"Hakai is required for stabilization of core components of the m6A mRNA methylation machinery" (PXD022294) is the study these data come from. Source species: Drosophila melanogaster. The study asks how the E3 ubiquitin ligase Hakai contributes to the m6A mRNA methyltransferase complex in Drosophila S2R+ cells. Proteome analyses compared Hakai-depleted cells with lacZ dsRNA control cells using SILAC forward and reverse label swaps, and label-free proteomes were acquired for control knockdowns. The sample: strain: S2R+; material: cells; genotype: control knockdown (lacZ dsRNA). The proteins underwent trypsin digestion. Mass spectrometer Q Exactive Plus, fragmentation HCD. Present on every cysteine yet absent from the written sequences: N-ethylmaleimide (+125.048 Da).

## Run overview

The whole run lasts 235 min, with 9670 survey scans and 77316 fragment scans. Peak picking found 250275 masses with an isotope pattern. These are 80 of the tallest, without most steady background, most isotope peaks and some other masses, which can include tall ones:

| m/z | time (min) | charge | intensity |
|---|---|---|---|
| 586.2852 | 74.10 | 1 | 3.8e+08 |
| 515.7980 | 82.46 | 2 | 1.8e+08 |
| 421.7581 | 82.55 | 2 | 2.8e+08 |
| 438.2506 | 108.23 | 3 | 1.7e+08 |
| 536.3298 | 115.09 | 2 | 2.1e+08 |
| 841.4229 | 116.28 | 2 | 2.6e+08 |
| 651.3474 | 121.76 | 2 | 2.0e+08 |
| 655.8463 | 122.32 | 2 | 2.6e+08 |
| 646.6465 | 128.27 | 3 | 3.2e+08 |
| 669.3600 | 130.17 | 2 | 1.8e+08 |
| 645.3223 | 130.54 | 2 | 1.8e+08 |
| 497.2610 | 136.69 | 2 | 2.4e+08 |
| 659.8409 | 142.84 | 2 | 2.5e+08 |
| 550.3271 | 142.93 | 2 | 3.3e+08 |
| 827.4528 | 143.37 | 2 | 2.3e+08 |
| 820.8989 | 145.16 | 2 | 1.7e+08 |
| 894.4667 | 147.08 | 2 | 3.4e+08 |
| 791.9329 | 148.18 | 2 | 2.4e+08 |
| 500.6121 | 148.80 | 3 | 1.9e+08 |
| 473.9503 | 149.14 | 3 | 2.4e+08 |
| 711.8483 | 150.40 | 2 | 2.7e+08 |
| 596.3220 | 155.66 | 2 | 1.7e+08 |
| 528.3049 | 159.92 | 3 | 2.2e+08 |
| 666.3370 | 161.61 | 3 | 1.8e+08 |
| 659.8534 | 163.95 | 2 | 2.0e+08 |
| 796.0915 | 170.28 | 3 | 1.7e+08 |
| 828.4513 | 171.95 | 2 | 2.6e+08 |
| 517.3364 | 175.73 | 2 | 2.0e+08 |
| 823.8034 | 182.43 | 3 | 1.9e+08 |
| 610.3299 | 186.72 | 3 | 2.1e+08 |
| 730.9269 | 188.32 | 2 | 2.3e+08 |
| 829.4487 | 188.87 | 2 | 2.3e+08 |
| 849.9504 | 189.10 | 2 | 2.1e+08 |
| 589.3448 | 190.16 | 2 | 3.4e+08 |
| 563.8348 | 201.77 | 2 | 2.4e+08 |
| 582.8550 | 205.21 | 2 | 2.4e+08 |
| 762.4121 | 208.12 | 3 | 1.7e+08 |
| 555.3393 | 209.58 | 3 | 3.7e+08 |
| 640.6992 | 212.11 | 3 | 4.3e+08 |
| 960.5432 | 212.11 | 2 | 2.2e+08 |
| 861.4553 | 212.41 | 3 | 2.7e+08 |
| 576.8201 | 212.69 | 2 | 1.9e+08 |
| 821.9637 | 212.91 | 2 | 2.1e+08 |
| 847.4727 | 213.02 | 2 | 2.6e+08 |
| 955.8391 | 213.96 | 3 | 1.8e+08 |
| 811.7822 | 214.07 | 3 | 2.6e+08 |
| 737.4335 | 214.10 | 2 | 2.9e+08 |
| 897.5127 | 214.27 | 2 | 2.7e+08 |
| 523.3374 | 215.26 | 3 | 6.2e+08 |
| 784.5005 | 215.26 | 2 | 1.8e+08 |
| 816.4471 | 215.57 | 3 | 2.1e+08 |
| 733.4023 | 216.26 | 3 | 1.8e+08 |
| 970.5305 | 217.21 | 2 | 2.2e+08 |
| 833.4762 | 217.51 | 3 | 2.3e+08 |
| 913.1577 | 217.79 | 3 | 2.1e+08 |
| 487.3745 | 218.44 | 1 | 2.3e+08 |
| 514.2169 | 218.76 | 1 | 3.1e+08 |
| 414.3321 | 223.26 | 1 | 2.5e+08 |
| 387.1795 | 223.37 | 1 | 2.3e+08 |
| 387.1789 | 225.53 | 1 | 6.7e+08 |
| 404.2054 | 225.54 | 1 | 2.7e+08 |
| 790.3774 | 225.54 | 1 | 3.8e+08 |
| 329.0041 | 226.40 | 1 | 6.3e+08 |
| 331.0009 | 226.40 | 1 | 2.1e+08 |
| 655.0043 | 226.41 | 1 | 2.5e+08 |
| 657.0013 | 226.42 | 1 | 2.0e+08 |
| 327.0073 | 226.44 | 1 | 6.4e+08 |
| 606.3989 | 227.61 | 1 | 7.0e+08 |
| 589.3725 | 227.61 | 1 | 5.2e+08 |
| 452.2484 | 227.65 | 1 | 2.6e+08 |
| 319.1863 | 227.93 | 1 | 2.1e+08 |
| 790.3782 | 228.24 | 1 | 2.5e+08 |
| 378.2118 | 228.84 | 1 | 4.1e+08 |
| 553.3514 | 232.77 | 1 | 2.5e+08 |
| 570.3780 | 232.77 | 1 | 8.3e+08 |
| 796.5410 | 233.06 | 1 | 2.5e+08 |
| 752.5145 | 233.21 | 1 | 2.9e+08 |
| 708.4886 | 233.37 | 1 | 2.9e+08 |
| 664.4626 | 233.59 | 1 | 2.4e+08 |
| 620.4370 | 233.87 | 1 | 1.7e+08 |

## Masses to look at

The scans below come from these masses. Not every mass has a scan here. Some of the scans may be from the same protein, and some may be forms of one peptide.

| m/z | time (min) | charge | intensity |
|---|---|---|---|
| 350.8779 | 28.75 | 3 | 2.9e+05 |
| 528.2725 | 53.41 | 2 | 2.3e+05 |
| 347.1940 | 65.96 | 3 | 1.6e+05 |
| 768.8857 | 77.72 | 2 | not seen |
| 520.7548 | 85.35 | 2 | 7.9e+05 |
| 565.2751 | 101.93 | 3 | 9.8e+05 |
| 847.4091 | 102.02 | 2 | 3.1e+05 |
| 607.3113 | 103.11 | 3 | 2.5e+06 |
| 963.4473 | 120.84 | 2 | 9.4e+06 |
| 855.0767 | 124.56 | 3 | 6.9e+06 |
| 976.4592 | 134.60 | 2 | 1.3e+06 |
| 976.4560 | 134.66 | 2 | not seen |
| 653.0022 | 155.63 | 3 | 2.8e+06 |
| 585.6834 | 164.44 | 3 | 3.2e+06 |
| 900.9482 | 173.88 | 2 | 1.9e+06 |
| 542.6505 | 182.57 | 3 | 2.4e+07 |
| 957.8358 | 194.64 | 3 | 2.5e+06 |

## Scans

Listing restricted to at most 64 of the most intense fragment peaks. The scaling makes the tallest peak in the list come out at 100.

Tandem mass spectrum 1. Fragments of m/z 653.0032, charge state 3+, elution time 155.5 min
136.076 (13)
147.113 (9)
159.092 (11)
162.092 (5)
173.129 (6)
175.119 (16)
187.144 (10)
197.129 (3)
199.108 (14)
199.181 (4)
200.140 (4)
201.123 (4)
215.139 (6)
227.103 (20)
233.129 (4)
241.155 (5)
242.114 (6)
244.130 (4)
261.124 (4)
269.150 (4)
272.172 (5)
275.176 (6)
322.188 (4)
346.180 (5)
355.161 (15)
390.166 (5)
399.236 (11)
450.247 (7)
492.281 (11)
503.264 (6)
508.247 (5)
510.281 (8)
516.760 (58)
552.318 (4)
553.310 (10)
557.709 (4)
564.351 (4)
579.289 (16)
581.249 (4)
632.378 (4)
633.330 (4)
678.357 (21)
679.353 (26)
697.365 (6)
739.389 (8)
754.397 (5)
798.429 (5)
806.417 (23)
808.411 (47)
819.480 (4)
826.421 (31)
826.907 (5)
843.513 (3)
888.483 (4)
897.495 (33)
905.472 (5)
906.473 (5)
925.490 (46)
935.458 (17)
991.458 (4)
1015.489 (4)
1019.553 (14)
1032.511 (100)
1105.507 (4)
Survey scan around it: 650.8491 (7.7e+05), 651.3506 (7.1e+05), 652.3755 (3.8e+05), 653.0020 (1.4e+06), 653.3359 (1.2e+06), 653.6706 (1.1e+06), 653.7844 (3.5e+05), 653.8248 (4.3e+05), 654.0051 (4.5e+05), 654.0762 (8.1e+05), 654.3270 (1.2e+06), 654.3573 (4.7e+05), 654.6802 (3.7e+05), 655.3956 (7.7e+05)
Top candidate: RLEPGWSVPEQVEQFR - firm
Source protein: LD23810p (CG9346, Q7K0X5)
Peak annotations:
175.119 y1
322.188 y2
450.247 y3
579.289 y4
678.357 y5
806.417 y6
935.458 y7
1032.511 y8
516.760 y8++
399.236 b3
553.310 b5
739.389 b6
826.421 b7
925.490 b8
1015.489 y8-NH3
508.247 y8-NH3++
808.411 b7-H2O
503.264 b9-NH3++
798.429 a7
897.495 a8
197.129 int. VP
199.108 int. EP-CO
227.103 int. EP
355.161 int. PEQ
159.092 immonium W

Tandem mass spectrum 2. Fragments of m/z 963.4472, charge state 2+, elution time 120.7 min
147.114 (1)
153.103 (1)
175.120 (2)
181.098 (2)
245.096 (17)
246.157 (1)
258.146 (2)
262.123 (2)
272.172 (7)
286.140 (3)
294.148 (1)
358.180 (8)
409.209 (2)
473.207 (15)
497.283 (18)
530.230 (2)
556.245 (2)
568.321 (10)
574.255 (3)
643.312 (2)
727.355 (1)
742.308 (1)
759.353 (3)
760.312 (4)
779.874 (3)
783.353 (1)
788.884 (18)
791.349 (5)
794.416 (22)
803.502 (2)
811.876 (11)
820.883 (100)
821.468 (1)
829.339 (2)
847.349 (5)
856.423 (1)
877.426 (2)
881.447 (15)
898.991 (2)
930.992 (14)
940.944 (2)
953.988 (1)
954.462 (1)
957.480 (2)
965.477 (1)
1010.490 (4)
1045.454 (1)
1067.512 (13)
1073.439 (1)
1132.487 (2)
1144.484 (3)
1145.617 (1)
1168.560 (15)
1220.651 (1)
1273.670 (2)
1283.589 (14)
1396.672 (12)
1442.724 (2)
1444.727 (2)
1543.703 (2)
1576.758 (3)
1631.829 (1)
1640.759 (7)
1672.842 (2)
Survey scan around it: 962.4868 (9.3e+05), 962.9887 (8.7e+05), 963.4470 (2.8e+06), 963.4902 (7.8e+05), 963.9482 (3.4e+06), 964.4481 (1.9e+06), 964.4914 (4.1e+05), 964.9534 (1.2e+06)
Top candidate: DGIPM(+15.99)LDTGESPEAPQPR - firm
Source protein: V-type proton ATPase subunit a (Vha100-1, Q9XZ10)
Peak annotations:
175.120 y1
272.172 y2
497.283 y4
568.321 y5
794.416 y7
881.447 y8
1010.490 y9
1067.512 y10
1168.560 y11
1283.589 y12
1396.672 y13
1543.703 y14
1640.759 y15
820.883 y15++
877.426 y16++
286.140 b3
530.230 b5
643.312 b6
1045.454 b10
1132.487 b11
1576.758 y15-CH4SO
788.884 y15-CH4SO++
811.876 y15-H2O++
258.146 a3
245.096 int. PM(+15.99)
358.180 int. IPM(+15.99)
473.207 int. PM(+15.99)LD
574.255 int. PM(+15.99)LDT

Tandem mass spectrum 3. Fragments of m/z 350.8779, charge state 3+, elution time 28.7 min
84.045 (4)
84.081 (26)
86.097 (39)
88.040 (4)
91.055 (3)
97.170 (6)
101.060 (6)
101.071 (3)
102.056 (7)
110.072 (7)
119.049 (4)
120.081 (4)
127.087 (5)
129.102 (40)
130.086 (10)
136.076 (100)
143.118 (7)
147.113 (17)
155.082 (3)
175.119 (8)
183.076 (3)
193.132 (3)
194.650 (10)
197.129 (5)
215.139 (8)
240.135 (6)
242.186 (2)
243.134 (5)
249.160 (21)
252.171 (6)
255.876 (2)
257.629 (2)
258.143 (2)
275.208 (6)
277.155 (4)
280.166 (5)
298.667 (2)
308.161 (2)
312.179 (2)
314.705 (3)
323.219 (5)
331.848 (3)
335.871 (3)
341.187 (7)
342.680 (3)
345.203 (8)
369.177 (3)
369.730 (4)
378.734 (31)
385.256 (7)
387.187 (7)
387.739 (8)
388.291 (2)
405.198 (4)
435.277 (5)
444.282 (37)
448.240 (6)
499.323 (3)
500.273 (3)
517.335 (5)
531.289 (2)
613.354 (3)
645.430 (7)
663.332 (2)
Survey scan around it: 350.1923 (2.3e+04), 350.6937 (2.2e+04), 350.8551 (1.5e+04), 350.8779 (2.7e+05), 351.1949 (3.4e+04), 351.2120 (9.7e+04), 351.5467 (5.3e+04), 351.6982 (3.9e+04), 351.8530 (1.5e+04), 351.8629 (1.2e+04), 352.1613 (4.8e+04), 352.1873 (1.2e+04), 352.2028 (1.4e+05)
Top candidate: YLEKEIKK - firm
Source protein: V-type proton ATPase subunit a (Vha100-1, Q9XZ10)
Peak annotations:
147.113 y1
275.208 y2
388.291 y3
194.650 y3++
517.335 y4
645.430 y5
323.219 y5++
387.739 y6++
444.282 y7++
277.155 b2
663.332 b5
129.102 y1-H2O
130.086 y1-NH3
499.323 y4-H2O
314.705 y5-NH3++
378.734 y6-H2O++
435.277 y7-H2O++
249.160 a2
345.203 prec-NH3+++
215.139 int. LE-CO
240.135 int. EK-H2O
242.186 int. IK
243.134 int. LE
258.143 int. EK
369.177 int. EKE-H2O
387.187 int. EKE
500.273 int. LEKE
84.045 immonium E-H2O
84.081 immonium K-NH3
86.097 immonium L/I
102.056 immonium E
136.076 immonium Y

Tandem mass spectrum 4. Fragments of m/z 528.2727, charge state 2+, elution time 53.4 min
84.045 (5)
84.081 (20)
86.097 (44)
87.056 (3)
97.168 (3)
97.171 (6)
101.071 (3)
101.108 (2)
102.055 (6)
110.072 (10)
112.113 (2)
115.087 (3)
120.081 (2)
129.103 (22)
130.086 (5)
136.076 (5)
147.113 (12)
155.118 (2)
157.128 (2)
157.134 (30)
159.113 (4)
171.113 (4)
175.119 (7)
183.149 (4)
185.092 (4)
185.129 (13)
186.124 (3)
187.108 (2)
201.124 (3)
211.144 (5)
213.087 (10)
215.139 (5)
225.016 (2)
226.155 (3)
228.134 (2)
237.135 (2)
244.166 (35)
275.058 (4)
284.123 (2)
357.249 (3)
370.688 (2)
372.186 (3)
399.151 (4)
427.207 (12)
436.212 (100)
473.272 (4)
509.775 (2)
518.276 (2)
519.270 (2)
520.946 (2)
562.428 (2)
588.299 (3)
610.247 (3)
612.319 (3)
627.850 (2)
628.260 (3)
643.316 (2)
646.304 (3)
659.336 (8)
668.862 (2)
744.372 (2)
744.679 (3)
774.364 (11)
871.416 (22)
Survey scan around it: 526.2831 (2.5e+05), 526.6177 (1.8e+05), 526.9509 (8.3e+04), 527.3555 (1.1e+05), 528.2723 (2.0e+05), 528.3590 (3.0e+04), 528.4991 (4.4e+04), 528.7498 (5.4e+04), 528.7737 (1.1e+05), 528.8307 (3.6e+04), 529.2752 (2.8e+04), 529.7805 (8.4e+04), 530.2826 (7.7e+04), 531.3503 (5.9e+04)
Top candidate: AIPDADAGTPK - firm
Source protein: LD23810p (CG9346, Q7K0X5)
Peak annotations:
147.113 y1
244.166 y2
473.272 y5
588.299 y6
659.336 y7
774.364 y8
871.416 y9
436.212 y9++
185.129 b2
129.103 y1-H2O
130.086 y1-NH3
226.155 y2-H2O
228.134 y5-H2O++
427.207 y9-H2O++
157.134 a2
519.270 prec-H2O++
183.149 int. IP-CO
185.092 int. PD-CO
211.144 int. IP
213.087 int. PD
284.123 int. PDA
399.151 int. PDAD
84.081 immonium K-NH3
86.097 immonium L/I
101.108 immonium K

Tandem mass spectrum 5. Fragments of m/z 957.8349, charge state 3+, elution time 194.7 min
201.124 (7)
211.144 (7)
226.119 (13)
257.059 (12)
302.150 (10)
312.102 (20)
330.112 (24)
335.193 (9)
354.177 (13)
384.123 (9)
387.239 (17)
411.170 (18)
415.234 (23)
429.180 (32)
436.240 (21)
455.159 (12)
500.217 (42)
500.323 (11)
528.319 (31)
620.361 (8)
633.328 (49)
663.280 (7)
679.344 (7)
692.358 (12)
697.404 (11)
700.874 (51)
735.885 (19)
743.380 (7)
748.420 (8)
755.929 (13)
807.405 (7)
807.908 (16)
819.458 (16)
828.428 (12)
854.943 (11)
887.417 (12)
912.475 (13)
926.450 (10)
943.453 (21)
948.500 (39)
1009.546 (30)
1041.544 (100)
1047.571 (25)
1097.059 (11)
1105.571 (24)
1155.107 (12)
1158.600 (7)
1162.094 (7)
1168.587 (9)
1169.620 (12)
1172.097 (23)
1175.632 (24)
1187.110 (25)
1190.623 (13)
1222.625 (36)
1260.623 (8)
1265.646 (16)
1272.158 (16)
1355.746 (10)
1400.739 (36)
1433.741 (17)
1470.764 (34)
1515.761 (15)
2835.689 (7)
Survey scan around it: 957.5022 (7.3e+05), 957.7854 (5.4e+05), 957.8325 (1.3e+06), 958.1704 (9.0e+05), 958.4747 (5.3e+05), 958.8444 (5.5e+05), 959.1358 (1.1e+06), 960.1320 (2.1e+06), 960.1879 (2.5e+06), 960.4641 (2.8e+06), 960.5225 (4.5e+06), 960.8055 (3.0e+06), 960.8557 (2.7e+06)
Top candidate: LPGFIPSKWETVDPQQVEAQAITTSK isolated at M+1 - firm
Source protein: LD23810p (CG9346, Q7K0X5)
Peak annotations:
335.193 y3
436.240 y4
620.361 y6
748.420 y7
819.458 y8
948.500 y9
1047.571 y10
1175.632 y11
1400.739 y13
700.874 y13++
1515.761 y14
1172.097 y21++
211.144 b2
415.234 b4
528.319 b5
1355.746 b12
1470.764 b13
735.885 b13++
912.475 b16++
1158.600 y11-NH3
692.358 y13-NH3++
1009.546 b9-NH3
387.239 a4
500.323 a5
302.150 int. PGF
354.177 int. PQQ

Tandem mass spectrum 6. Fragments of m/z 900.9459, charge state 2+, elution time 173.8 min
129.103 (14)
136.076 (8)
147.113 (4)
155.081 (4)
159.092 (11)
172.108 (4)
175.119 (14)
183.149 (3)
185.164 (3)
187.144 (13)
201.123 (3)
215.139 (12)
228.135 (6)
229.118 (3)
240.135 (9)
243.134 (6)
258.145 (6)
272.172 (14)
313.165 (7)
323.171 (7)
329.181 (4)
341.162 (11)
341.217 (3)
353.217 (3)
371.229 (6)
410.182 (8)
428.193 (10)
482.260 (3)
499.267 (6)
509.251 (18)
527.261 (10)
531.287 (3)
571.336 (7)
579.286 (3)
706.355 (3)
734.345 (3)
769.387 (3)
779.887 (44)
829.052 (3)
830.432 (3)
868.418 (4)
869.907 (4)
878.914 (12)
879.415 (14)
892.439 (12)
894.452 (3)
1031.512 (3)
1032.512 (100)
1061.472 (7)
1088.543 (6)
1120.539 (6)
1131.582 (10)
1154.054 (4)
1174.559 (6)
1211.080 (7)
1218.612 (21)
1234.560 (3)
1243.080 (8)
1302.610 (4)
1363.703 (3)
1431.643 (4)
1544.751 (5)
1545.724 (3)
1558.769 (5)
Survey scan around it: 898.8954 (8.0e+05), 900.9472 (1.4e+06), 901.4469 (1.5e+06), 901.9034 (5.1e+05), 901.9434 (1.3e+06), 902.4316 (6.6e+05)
Against scan 1, this peptide measures about 156.11 Da lighter. Shared peaks include that scan's y1, y4 and y8. Shifted by that mass: scan 1's b8 to 769.387 (b7 here).
Top candidate: LEPGWSVPEQVEQFR - good
Source protein: LD23810p (CG9346, Q7K0X5)
Peak annotations:
175.119 y1
579.286 y4
1032.512 y8
1131.582 y9
1218.612 y10
1558.769 y13
779.887 y13++
243.134 b2
769.387 b7
215.139 a2
892.439 prec-NH3++
155.081 int. PG
201.123 int. VE-CO
228.135 int. QV
229.118 int. VE
341.162 int. PGW
428.193 int. PGWS
527.261 int. PGWSV
159.092 immonium W

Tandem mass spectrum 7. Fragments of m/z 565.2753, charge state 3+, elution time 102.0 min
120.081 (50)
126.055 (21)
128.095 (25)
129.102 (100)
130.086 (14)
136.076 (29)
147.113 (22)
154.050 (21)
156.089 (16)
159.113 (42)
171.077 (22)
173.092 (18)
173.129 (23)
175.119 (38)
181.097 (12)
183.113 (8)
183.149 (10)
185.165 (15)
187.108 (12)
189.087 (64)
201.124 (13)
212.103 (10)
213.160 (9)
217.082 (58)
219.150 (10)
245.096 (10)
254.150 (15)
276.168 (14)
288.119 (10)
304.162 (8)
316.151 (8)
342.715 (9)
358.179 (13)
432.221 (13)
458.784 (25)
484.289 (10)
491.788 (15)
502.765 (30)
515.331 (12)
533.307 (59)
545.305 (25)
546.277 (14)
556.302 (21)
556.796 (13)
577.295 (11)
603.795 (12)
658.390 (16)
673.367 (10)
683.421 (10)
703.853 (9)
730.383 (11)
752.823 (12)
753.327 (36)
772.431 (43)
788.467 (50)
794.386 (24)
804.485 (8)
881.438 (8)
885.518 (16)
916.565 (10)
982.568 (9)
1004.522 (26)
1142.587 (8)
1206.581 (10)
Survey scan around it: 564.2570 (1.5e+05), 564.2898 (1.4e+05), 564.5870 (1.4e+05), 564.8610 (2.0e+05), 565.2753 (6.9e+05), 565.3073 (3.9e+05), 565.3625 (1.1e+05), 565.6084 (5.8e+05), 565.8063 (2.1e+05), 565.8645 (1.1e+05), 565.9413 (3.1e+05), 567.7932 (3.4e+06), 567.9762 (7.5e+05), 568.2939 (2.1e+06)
Top candidate: SEATVDSPLSYM(+15.99)HIK - firm
Source protein: LD23810p (CG9346, Q7K0X5)
Peak annotations:
147.113 y1
794.386 y6
1004.522 y8
502.765 y8++
546.277 y9++
1206.581 y10
603.795 y10++
703.853 y12++
217.082 b2
288.119 b3
129.102 y1-H2O
130.086 y1-NH3
1142.587 y10-CH4SO
189.087 a2
316.151 int. TVD
136.076 immonium Y

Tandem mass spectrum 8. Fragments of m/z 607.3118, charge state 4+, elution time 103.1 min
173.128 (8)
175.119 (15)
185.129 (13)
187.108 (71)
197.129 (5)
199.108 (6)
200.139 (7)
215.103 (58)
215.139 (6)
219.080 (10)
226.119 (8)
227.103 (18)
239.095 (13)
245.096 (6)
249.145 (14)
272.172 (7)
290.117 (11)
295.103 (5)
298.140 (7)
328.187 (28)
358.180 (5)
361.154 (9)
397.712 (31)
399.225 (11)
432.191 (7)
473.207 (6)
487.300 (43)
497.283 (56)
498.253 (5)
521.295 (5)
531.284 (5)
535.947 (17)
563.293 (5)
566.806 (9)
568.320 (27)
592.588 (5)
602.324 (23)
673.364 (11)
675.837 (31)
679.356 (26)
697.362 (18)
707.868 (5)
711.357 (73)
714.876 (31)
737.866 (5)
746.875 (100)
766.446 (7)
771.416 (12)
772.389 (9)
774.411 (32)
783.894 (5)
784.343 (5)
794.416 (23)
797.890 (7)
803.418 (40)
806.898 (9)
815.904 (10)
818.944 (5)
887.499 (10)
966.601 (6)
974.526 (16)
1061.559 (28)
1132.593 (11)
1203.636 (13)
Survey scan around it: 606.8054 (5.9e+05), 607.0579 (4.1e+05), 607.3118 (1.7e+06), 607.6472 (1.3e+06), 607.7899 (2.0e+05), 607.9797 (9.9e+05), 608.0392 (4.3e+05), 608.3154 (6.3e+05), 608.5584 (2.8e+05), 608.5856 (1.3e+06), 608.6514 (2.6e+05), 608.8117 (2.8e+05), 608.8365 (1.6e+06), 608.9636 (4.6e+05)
Top candidate: EIKKDGIPM(+15.99)LDTGESPEAPQPR isolated at M+2 - good
Source protein: V-type proton ATPase subunit a (Vha100-1, Q9XZ10)
Peak annotations:
175.119 y1
272.172 y2
497.283 y4
249.145 y4++
568.320 y5
697.362 y6
794.416 y7
397.712 y7++
679.356 b12++
707.868 b13++
772.389 b14++
815.904 b15++
766.446 b7-H2O
806.898 b15-H2O++
215.139 a2
298.140 int. PEA
358.180 int. IPM(+15.99)
473.207 int. PM(+15.99)LD

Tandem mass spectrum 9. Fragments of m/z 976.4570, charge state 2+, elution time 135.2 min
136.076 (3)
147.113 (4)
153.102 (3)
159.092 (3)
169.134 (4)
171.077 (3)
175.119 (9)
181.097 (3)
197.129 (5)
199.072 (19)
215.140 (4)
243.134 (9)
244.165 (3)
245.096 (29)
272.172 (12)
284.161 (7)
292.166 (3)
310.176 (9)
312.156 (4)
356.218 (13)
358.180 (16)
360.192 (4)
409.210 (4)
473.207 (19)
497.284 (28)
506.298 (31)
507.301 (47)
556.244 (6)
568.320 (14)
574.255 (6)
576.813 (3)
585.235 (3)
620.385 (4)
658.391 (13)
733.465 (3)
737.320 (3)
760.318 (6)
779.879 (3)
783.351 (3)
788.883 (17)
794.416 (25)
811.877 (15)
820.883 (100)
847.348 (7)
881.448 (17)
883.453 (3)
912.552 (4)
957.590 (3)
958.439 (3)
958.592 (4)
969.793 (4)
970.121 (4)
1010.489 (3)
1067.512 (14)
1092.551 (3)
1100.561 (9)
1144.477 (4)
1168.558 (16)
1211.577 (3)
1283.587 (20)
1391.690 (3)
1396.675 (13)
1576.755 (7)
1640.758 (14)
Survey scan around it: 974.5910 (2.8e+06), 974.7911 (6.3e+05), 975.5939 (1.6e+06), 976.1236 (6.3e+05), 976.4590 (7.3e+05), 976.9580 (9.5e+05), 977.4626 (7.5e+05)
Relative to scan 2, the neutral mass is about 26.02 Da heavier. Shared peaks include scan 2's y8, y9, y10, y11, y12, y13, y15 and y15++. Shifted by that mass: that scan's b3 to 312.156, b5 to 556.244.
Top candidate: (+26.02)-DGIPM(+15.99)LDTGESPEAPQPR - good
Source protein: V-type proton ATPase subunit a (Vha100-1, Q9XZ10)
Peak annotations:
175.119 y1
272.172 y2
497.284 y4
568.320 y5
794.416 y7
881.448 y8
1010.489 y9
1067.512 y10
1168.558 y11
1283.587 y12
1396.675 y13
1640.758 y15
820.883 y15++
199.072 b2
312.156 b3
409.210 b4
556.244 b5
1576.755 y15-CH4SO
788.883 y15-CH4SO++
811.877 y15-H2O++
171.077 a2
284.161 a3
245.096 int. PM(+15.99)
358.180 int. IPM(+15.99)
473.207 int. PM(+15.99)LD
574.255 int. PM(+15.99)LDT

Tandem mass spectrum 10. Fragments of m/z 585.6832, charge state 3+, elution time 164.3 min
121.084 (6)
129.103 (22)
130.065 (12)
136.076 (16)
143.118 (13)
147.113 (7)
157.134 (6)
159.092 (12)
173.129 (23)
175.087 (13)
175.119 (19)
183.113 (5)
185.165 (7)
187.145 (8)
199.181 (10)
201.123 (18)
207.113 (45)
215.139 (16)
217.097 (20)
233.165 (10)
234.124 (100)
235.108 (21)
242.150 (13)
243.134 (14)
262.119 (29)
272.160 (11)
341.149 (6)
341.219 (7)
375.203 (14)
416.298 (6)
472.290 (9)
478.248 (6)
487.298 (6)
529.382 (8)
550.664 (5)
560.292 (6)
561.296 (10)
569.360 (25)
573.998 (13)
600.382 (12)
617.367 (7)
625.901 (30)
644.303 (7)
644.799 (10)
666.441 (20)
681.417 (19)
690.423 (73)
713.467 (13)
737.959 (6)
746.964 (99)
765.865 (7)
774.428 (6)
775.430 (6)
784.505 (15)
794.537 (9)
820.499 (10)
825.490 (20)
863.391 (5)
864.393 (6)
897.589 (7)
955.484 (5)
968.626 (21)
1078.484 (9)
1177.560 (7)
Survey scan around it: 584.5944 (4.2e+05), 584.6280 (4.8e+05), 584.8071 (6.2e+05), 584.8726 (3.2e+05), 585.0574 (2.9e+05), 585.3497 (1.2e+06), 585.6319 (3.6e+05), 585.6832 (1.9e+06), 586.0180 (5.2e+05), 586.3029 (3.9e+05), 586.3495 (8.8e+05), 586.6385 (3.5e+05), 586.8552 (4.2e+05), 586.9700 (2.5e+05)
Top candidate: NFLELTELKHILRK isolated at M+1 - firm
Source protein: V-type proton ATPase subunit a (Vha100-1, Q9XZ10)
Peak annotations:
147.113 y1
416.298 y3
529.382 y4
666.441 y5
794.537 y6
569.360 y9++
625.901 y10++
690.423 y11++
746.964 y12++
820.499 y13++
262.119 b2
375.203 b3
129.103 y1-H2O
681.417 y11-H2O++
737.959 y12-H2O++
234.124 a2
187.145 int. LT-CO
215.139 int. LT
243.134 int. LE

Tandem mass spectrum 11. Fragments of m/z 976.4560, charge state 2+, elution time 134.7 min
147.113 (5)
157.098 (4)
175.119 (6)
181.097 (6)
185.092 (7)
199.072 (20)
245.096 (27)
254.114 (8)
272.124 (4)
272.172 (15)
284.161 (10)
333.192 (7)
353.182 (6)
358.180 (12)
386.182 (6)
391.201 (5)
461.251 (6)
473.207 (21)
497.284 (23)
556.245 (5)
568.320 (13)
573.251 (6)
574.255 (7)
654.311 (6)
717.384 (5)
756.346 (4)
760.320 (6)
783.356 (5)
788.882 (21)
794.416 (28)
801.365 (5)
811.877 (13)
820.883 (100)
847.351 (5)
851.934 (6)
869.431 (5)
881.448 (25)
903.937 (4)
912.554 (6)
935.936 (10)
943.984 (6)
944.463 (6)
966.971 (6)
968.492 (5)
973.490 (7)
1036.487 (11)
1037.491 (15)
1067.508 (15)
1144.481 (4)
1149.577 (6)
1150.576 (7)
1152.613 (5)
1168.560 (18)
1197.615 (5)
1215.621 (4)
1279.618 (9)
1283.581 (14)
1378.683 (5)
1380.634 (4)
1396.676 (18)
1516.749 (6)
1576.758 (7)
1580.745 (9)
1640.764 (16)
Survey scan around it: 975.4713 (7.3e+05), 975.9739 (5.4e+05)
Same precursor as scan 9 and at about the same time. Recurring here: scan 9's y7, y8, y10, y11, y12, y13, y15 and y15++.
Top candidate: (+26.02)-DGIPM(+15.99)LDTGESPEAPQPR - good
Source protein: V-type proton ATPase subunit a (Vha100-1, Q9XZ10)
Peak annotations:
175.119 y1
272.172 y2
497.284 y4
568.320 y5
794.416 y7
881.448 y8
1067.508 y10
1168.560 y11
1283.581 y12
1396.676 y13
1640.764 y15
820.883 y15++
199.072 b2
556.245 b5
1576.758 y15-CH4SO
788.882 y15-CH4SO++
811.877 y15-H2O++
391.201 b4-H2O
284.161 a3
944.463 prec-CH4SO++
157.098 int. SP-CO
185.092 int. SP
245.096 int. PM(+15.99)
358.180 int. IPM(+15.99)
473.207 int. PM(+15.99)LD
574.255 int. PM(+15.99)LDT

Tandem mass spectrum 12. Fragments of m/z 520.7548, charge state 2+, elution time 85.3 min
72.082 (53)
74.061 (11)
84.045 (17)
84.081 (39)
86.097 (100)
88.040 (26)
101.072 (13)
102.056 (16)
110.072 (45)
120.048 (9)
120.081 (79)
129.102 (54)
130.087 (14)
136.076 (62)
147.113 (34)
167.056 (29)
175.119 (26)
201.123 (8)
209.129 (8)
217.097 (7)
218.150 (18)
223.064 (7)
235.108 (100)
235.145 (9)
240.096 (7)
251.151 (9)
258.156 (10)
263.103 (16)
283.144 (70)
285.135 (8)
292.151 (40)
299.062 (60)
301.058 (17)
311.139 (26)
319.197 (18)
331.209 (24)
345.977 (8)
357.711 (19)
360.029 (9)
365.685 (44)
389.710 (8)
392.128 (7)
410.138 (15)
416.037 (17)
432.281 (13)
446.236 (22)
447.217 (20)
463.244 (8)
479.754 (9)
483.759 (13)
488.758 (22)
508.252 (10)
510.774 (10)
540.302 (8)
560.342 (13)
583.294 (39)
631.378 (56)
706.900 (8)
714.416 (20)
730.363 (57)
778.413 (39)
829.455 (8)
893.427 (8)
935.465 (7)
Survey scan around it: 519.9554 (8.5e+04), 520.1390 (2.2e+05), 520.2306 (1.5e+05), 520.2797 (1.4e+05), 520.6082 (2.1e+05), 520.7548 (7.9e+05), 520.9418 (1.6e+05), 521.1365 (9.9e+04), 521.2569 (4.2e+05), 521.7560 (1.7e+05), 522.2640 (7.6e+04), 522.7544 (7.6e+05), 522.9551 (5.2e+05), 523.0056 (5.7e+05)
Top candidate: DFM(+15.99)AQLTAK - good
Source protein: LD23810p (CG9346, Q7K0X5)
Peak annotations:
147.113 y1
218.150 y2
319.197 y3
432.281 y4
560.342 y5
631.378 y6
778.413 y7
389.710 y7++
463.244 y8++
263.103 b2
410.138 b3
129.102 y1-H2O
130.087 y1-NH3
201.123 y2-NH3
714.416 y7-CH4SO
357.711 y7-CH4SO++
392.128 b3-H2O
88.040 a1
235.108 a2
488.758 prec-CH4SO++
74.061 immonium T
84.045 immonium Q-NH3
84.081 immonium K-NH3
86.097 immonium L/I
101.072 immonium Q
120.081 immonium F
Looks chimeric with: FYFHDGVR [z=2] - y1 175.119, b2 311.139, y3 331.209, y4 446.236, y5 583.294, y6 730.363, y7 893.427

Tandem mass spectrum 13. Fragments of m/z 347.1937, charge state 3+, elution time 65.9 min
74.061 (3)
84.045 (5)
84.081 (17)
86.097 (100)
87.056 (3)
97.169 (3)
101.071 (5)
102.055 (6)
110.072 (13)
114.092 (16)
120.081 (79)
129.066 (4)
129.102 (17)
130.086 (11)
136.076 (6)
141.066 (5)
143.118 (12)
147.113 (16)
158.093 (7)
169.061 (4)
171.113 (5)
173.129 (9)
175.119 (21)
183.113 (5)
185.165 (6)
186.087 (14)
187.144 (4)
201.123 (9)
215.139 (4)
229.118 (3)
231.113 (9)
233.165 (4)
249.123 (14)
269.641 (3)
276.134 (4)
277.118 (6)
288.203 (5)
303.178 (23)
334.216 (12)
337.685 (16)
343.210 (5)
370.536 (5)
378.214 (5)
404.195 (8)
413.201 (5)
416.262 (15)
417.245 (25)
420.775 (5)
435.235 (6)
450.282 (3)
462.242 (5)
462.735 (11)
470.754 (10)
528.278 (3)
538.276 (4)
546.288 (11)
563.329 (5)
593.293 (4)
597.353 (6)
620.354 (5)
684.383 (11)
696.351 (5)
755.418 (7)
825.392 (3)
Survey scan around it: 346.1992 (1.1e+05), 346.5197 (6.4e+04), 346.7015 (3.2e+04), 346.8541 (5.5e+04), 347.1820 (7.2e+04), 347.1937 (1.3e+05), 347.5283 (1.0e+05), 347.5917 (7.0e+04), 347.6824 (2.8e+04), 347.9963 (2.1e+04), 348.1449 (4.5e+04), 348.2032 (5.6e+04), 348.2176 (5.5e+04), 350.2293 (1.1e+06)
Top candidate: VANASFFRK - firm
Source protein: LD23810p (CG9346, Q7K0X5)
Peak annotations:
147.113 y1
74.061 y1++
450.282 y3
597.353 y4
684.383 y5
755.418 y6
378.214 y6++
435.235 y7++
470.754 y8++
171.113 b2
129.102 y1-H2O
130.086 y1-NH3
462.242 y8-NH3++
143.118 a2
538.276 int. SFFR
84.081 immonium K-NH3
87.056 immonium N
120.081 immonium F

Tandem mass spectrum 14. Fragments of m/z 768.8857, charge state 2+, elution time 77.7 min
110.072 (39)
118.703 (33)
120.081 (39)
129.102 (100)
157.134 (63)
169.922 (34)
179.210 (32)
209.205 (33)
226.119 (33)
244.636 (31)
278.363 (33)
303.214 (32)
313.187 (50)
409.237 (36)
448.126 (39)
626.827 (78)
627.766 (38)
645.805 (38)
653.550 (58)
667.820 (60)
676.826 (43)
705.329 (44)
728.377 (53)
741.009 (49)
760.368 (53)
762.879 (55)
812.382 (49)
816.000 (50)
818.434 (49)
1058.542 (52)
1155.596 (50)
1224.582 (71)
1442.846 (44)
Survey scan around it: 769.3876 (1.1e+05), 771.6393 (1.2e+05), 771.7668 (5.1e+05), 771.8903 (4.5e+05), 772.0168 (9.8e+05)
Top candidate: AIQYQDELESGKR - good
Source protein: LD23810p (CG9346, Q7K0X5)
Peak annotations:
303.214 y2
818.434 y7
1224.582 y10
676.826 y11++
313.187 b3
667.820 y11-H2O++
157.134 a2
760.368 prec-NH3++

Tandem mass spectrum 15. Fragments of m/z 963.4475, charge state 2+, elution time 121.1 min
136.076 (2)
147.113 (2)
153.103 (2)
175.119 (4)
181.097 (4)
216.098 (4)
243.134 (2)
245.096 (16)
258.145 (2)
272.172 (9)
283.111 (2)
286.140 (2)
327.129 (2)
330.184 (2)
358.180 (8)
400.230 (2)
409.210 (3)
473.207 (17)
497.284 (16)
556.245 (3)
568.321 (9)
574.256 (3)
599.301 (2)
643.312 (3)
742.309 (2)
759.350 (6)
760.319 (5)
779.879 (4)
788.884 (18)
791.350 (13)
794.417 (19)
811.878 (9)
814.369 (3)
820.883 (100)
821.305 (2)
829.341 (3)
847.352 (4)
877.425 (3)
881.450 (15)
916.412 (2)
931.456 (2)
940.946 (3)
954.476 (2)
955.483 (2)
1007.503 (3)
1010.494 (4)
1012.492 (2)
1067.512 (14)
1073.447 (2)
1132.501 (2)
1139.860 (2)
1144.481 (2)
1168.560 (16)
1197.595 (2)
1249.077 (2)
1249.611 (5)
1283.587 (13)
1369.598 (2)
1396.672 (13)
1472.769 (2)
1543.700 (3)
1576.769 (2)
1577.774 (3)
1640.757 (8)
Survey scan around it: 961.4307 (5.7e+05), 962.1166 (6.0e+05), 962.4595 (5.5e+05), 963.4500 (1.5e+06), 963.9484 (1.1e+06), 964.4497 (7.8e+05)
Same precursor as scan 2 and at about the same time. Recurring here: scan 2's y10, y11, y12, y13, y14, y15, y15++ and y16++.
Top candidate: DGIPM(+15.99)LDTGESPEAPQPR - firm
Source protein: V-type proton ATPase subunit a (Vha100-1, Q9XZ10)
Peak annotations:
175.119 y1
272.172 y2
400.230 y3
497.284 y4
568.321 y5
794.417 y7
881.450 y8
1010.494 y9
1067.512 y10
1168.560 y11
1283.587 y12
1396.672 y13
1543.700 y14
1640.757 y15
820.883 y15++
877.425 y16++
286.140 b3
643.312 b6
916.412 b9
1576.769 y15-CH4SO
788.884 y15-CH4SO++
811.878 y15-H2O++
258.145 a3
931.456 prec-CH4SO++
245.096 int. PM(+15.99)
358.180 int. IPM(+15.99)
473.207 int. PM(+15.99)LD
574.256 int. PM(+15.99)LDT
1577.774 y15-CH4SO iso1

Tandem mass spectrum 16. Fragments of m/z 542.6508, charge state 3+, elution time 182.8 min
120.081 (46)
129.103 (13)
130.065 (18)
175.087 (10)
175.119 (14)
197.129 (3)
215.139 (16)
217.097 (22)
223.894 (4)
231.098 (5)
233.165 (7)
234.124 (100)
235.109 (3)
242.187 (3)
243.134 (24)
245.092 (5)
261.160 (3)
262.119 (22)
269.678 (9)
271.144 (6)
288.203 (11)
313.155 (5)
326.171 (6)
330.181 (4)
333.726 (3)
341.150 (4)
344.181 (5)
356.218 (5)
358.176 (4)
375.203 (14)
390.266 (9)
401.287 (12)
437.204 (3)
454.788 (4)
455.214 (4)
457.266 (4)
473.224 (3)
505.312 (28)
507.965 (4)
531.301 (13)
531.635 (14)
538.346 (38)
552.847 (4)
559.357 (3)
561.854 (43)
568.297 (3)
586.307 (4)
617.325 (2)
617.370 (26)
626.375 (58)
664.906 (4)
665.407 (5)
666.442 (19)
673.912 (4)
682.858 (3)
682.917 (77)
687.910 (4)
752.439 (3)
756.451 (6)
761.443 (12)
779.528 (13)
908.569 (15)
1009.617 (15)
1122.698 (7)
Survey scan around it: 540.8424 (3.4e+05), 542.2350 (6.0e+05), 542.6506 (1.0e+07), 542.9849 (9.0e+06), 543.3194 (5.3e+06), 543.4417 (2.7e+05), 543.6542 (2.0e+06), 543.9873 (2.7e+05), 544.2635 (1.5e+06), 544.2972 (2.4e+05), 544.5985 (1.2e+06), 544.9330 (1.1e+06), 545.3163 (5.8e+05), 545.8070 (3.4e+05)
Top candidate: NFLELTELKHILR - firm
Source protein: V-type proton ATPase subunit a (Vha100-1, Q9XZ10)
Peak annotations:
175.119 y1
288.203 y2
401.287 y3
538.346 y4
269.678 y4++
666.442 y5
333.726 y5++
779.528 y6
390.266 y6++
908.569 y7
454.788 y7++
1009.617 y8
505.312 y8++
1122.698 y9
561.854 y9++
626.375 y10++
682.917 y11++
756.451 y12++
262.119 b2
375.203 b3
617.325 b5
261.160 y4-NH3++
552.847 y9-H2O++
617.370 y10-H2O++
673.912 y11-H2O++
245.092 b2-NH3
358.176 b3-NH3
234.124 a2
197.129 int. LT-H2O
215.139 int. LT
231.098 int. TE
242.187 int. LK
243.134 int. LE
326.171 int. ELT-H2O
344.181 int. ELT
356.218 int. LEL
457.266 int. LELT
473.224 int. ELTE
120.081 immonium F

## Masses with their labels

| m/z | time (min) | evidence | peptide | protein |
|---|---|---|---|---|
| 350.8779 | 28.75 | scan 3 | YLEKEIKK | Vha100-1 |
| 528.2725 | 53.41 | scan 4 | AIPDADAGTPK | LD23810p (Q7K0X5) |
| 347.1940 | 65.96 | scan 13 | VANASFFRK | LD23810p (Q7K0X5) |
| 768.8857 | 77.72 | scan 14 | AIQYQDELESGKR | LD23810p (Q7K0X5) |
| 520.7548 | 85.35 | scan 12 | DFM(+15.99)AQLTAK | LD23810p (Q7K0X5) |
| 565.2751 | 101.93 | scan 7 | SEATVDSPLSYM(+15.99)HIK | LD23810p (Q7K0X5) |
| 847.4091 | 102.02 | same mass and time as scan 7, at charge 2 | SEATVDSPLSYM(+15.99)HIK | LD23810p (Q7K0X5) |
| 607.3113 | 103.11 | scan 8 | EIKKDGIPM(+15.99)LDTGESPEAPQPR isolated at M+2 | Vha100-1 |
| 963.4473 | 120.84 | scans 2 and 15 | DGIPM(+15.99)LDTGESPEAPQPR | Vha100-1 |
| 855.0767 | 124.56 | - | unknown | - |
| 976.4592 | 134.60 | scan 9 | (+26.02)-DGIPM(+15.99)LDTGESPEAPQPR | Vha100-1 |
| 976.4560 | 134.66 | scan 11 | (+26.02)-DGIPM(+15.99)LDTGESPEAPQPR | Vha100-1 |
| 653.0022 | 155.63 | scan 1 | RLEPGWSVPEQVEQFR | LD23810p (Q7K0X5) |
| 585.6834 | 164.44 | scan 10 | NFLELTELKHILRK isolated at M+1 | Vha100-1 |
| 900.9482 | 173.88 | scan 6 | LEPGWSVPEQVEQFR | LD23810p (Q7K0X5) |
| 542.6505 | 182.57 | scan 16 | NFLELTELKHILR | Vha100-1 |
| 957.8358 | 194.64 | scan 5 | LPGFIPSKWETVDPQQVEAQAITTSK isolated at M+1 | LD23810p (Q7K0X5) |

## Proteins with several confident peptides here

- Scans 1, 4, 5, 6, 7, 12, 13 and 14: 8 peptides of LD23810p (CG9346, Q7K0X5). These scans cover residues 553-561, 610-618, 680-690, 727-752, 794-822 and 832-846 of its 958 residues.
- Scans 2, 3, 8, 9, 10, 11, 15 and 16: 5 peptides of V-type proton ATPase subunit a (Vha100-1, Q9XZ10). These scans cover residues 67-92 and 121-134 of its 855 residues.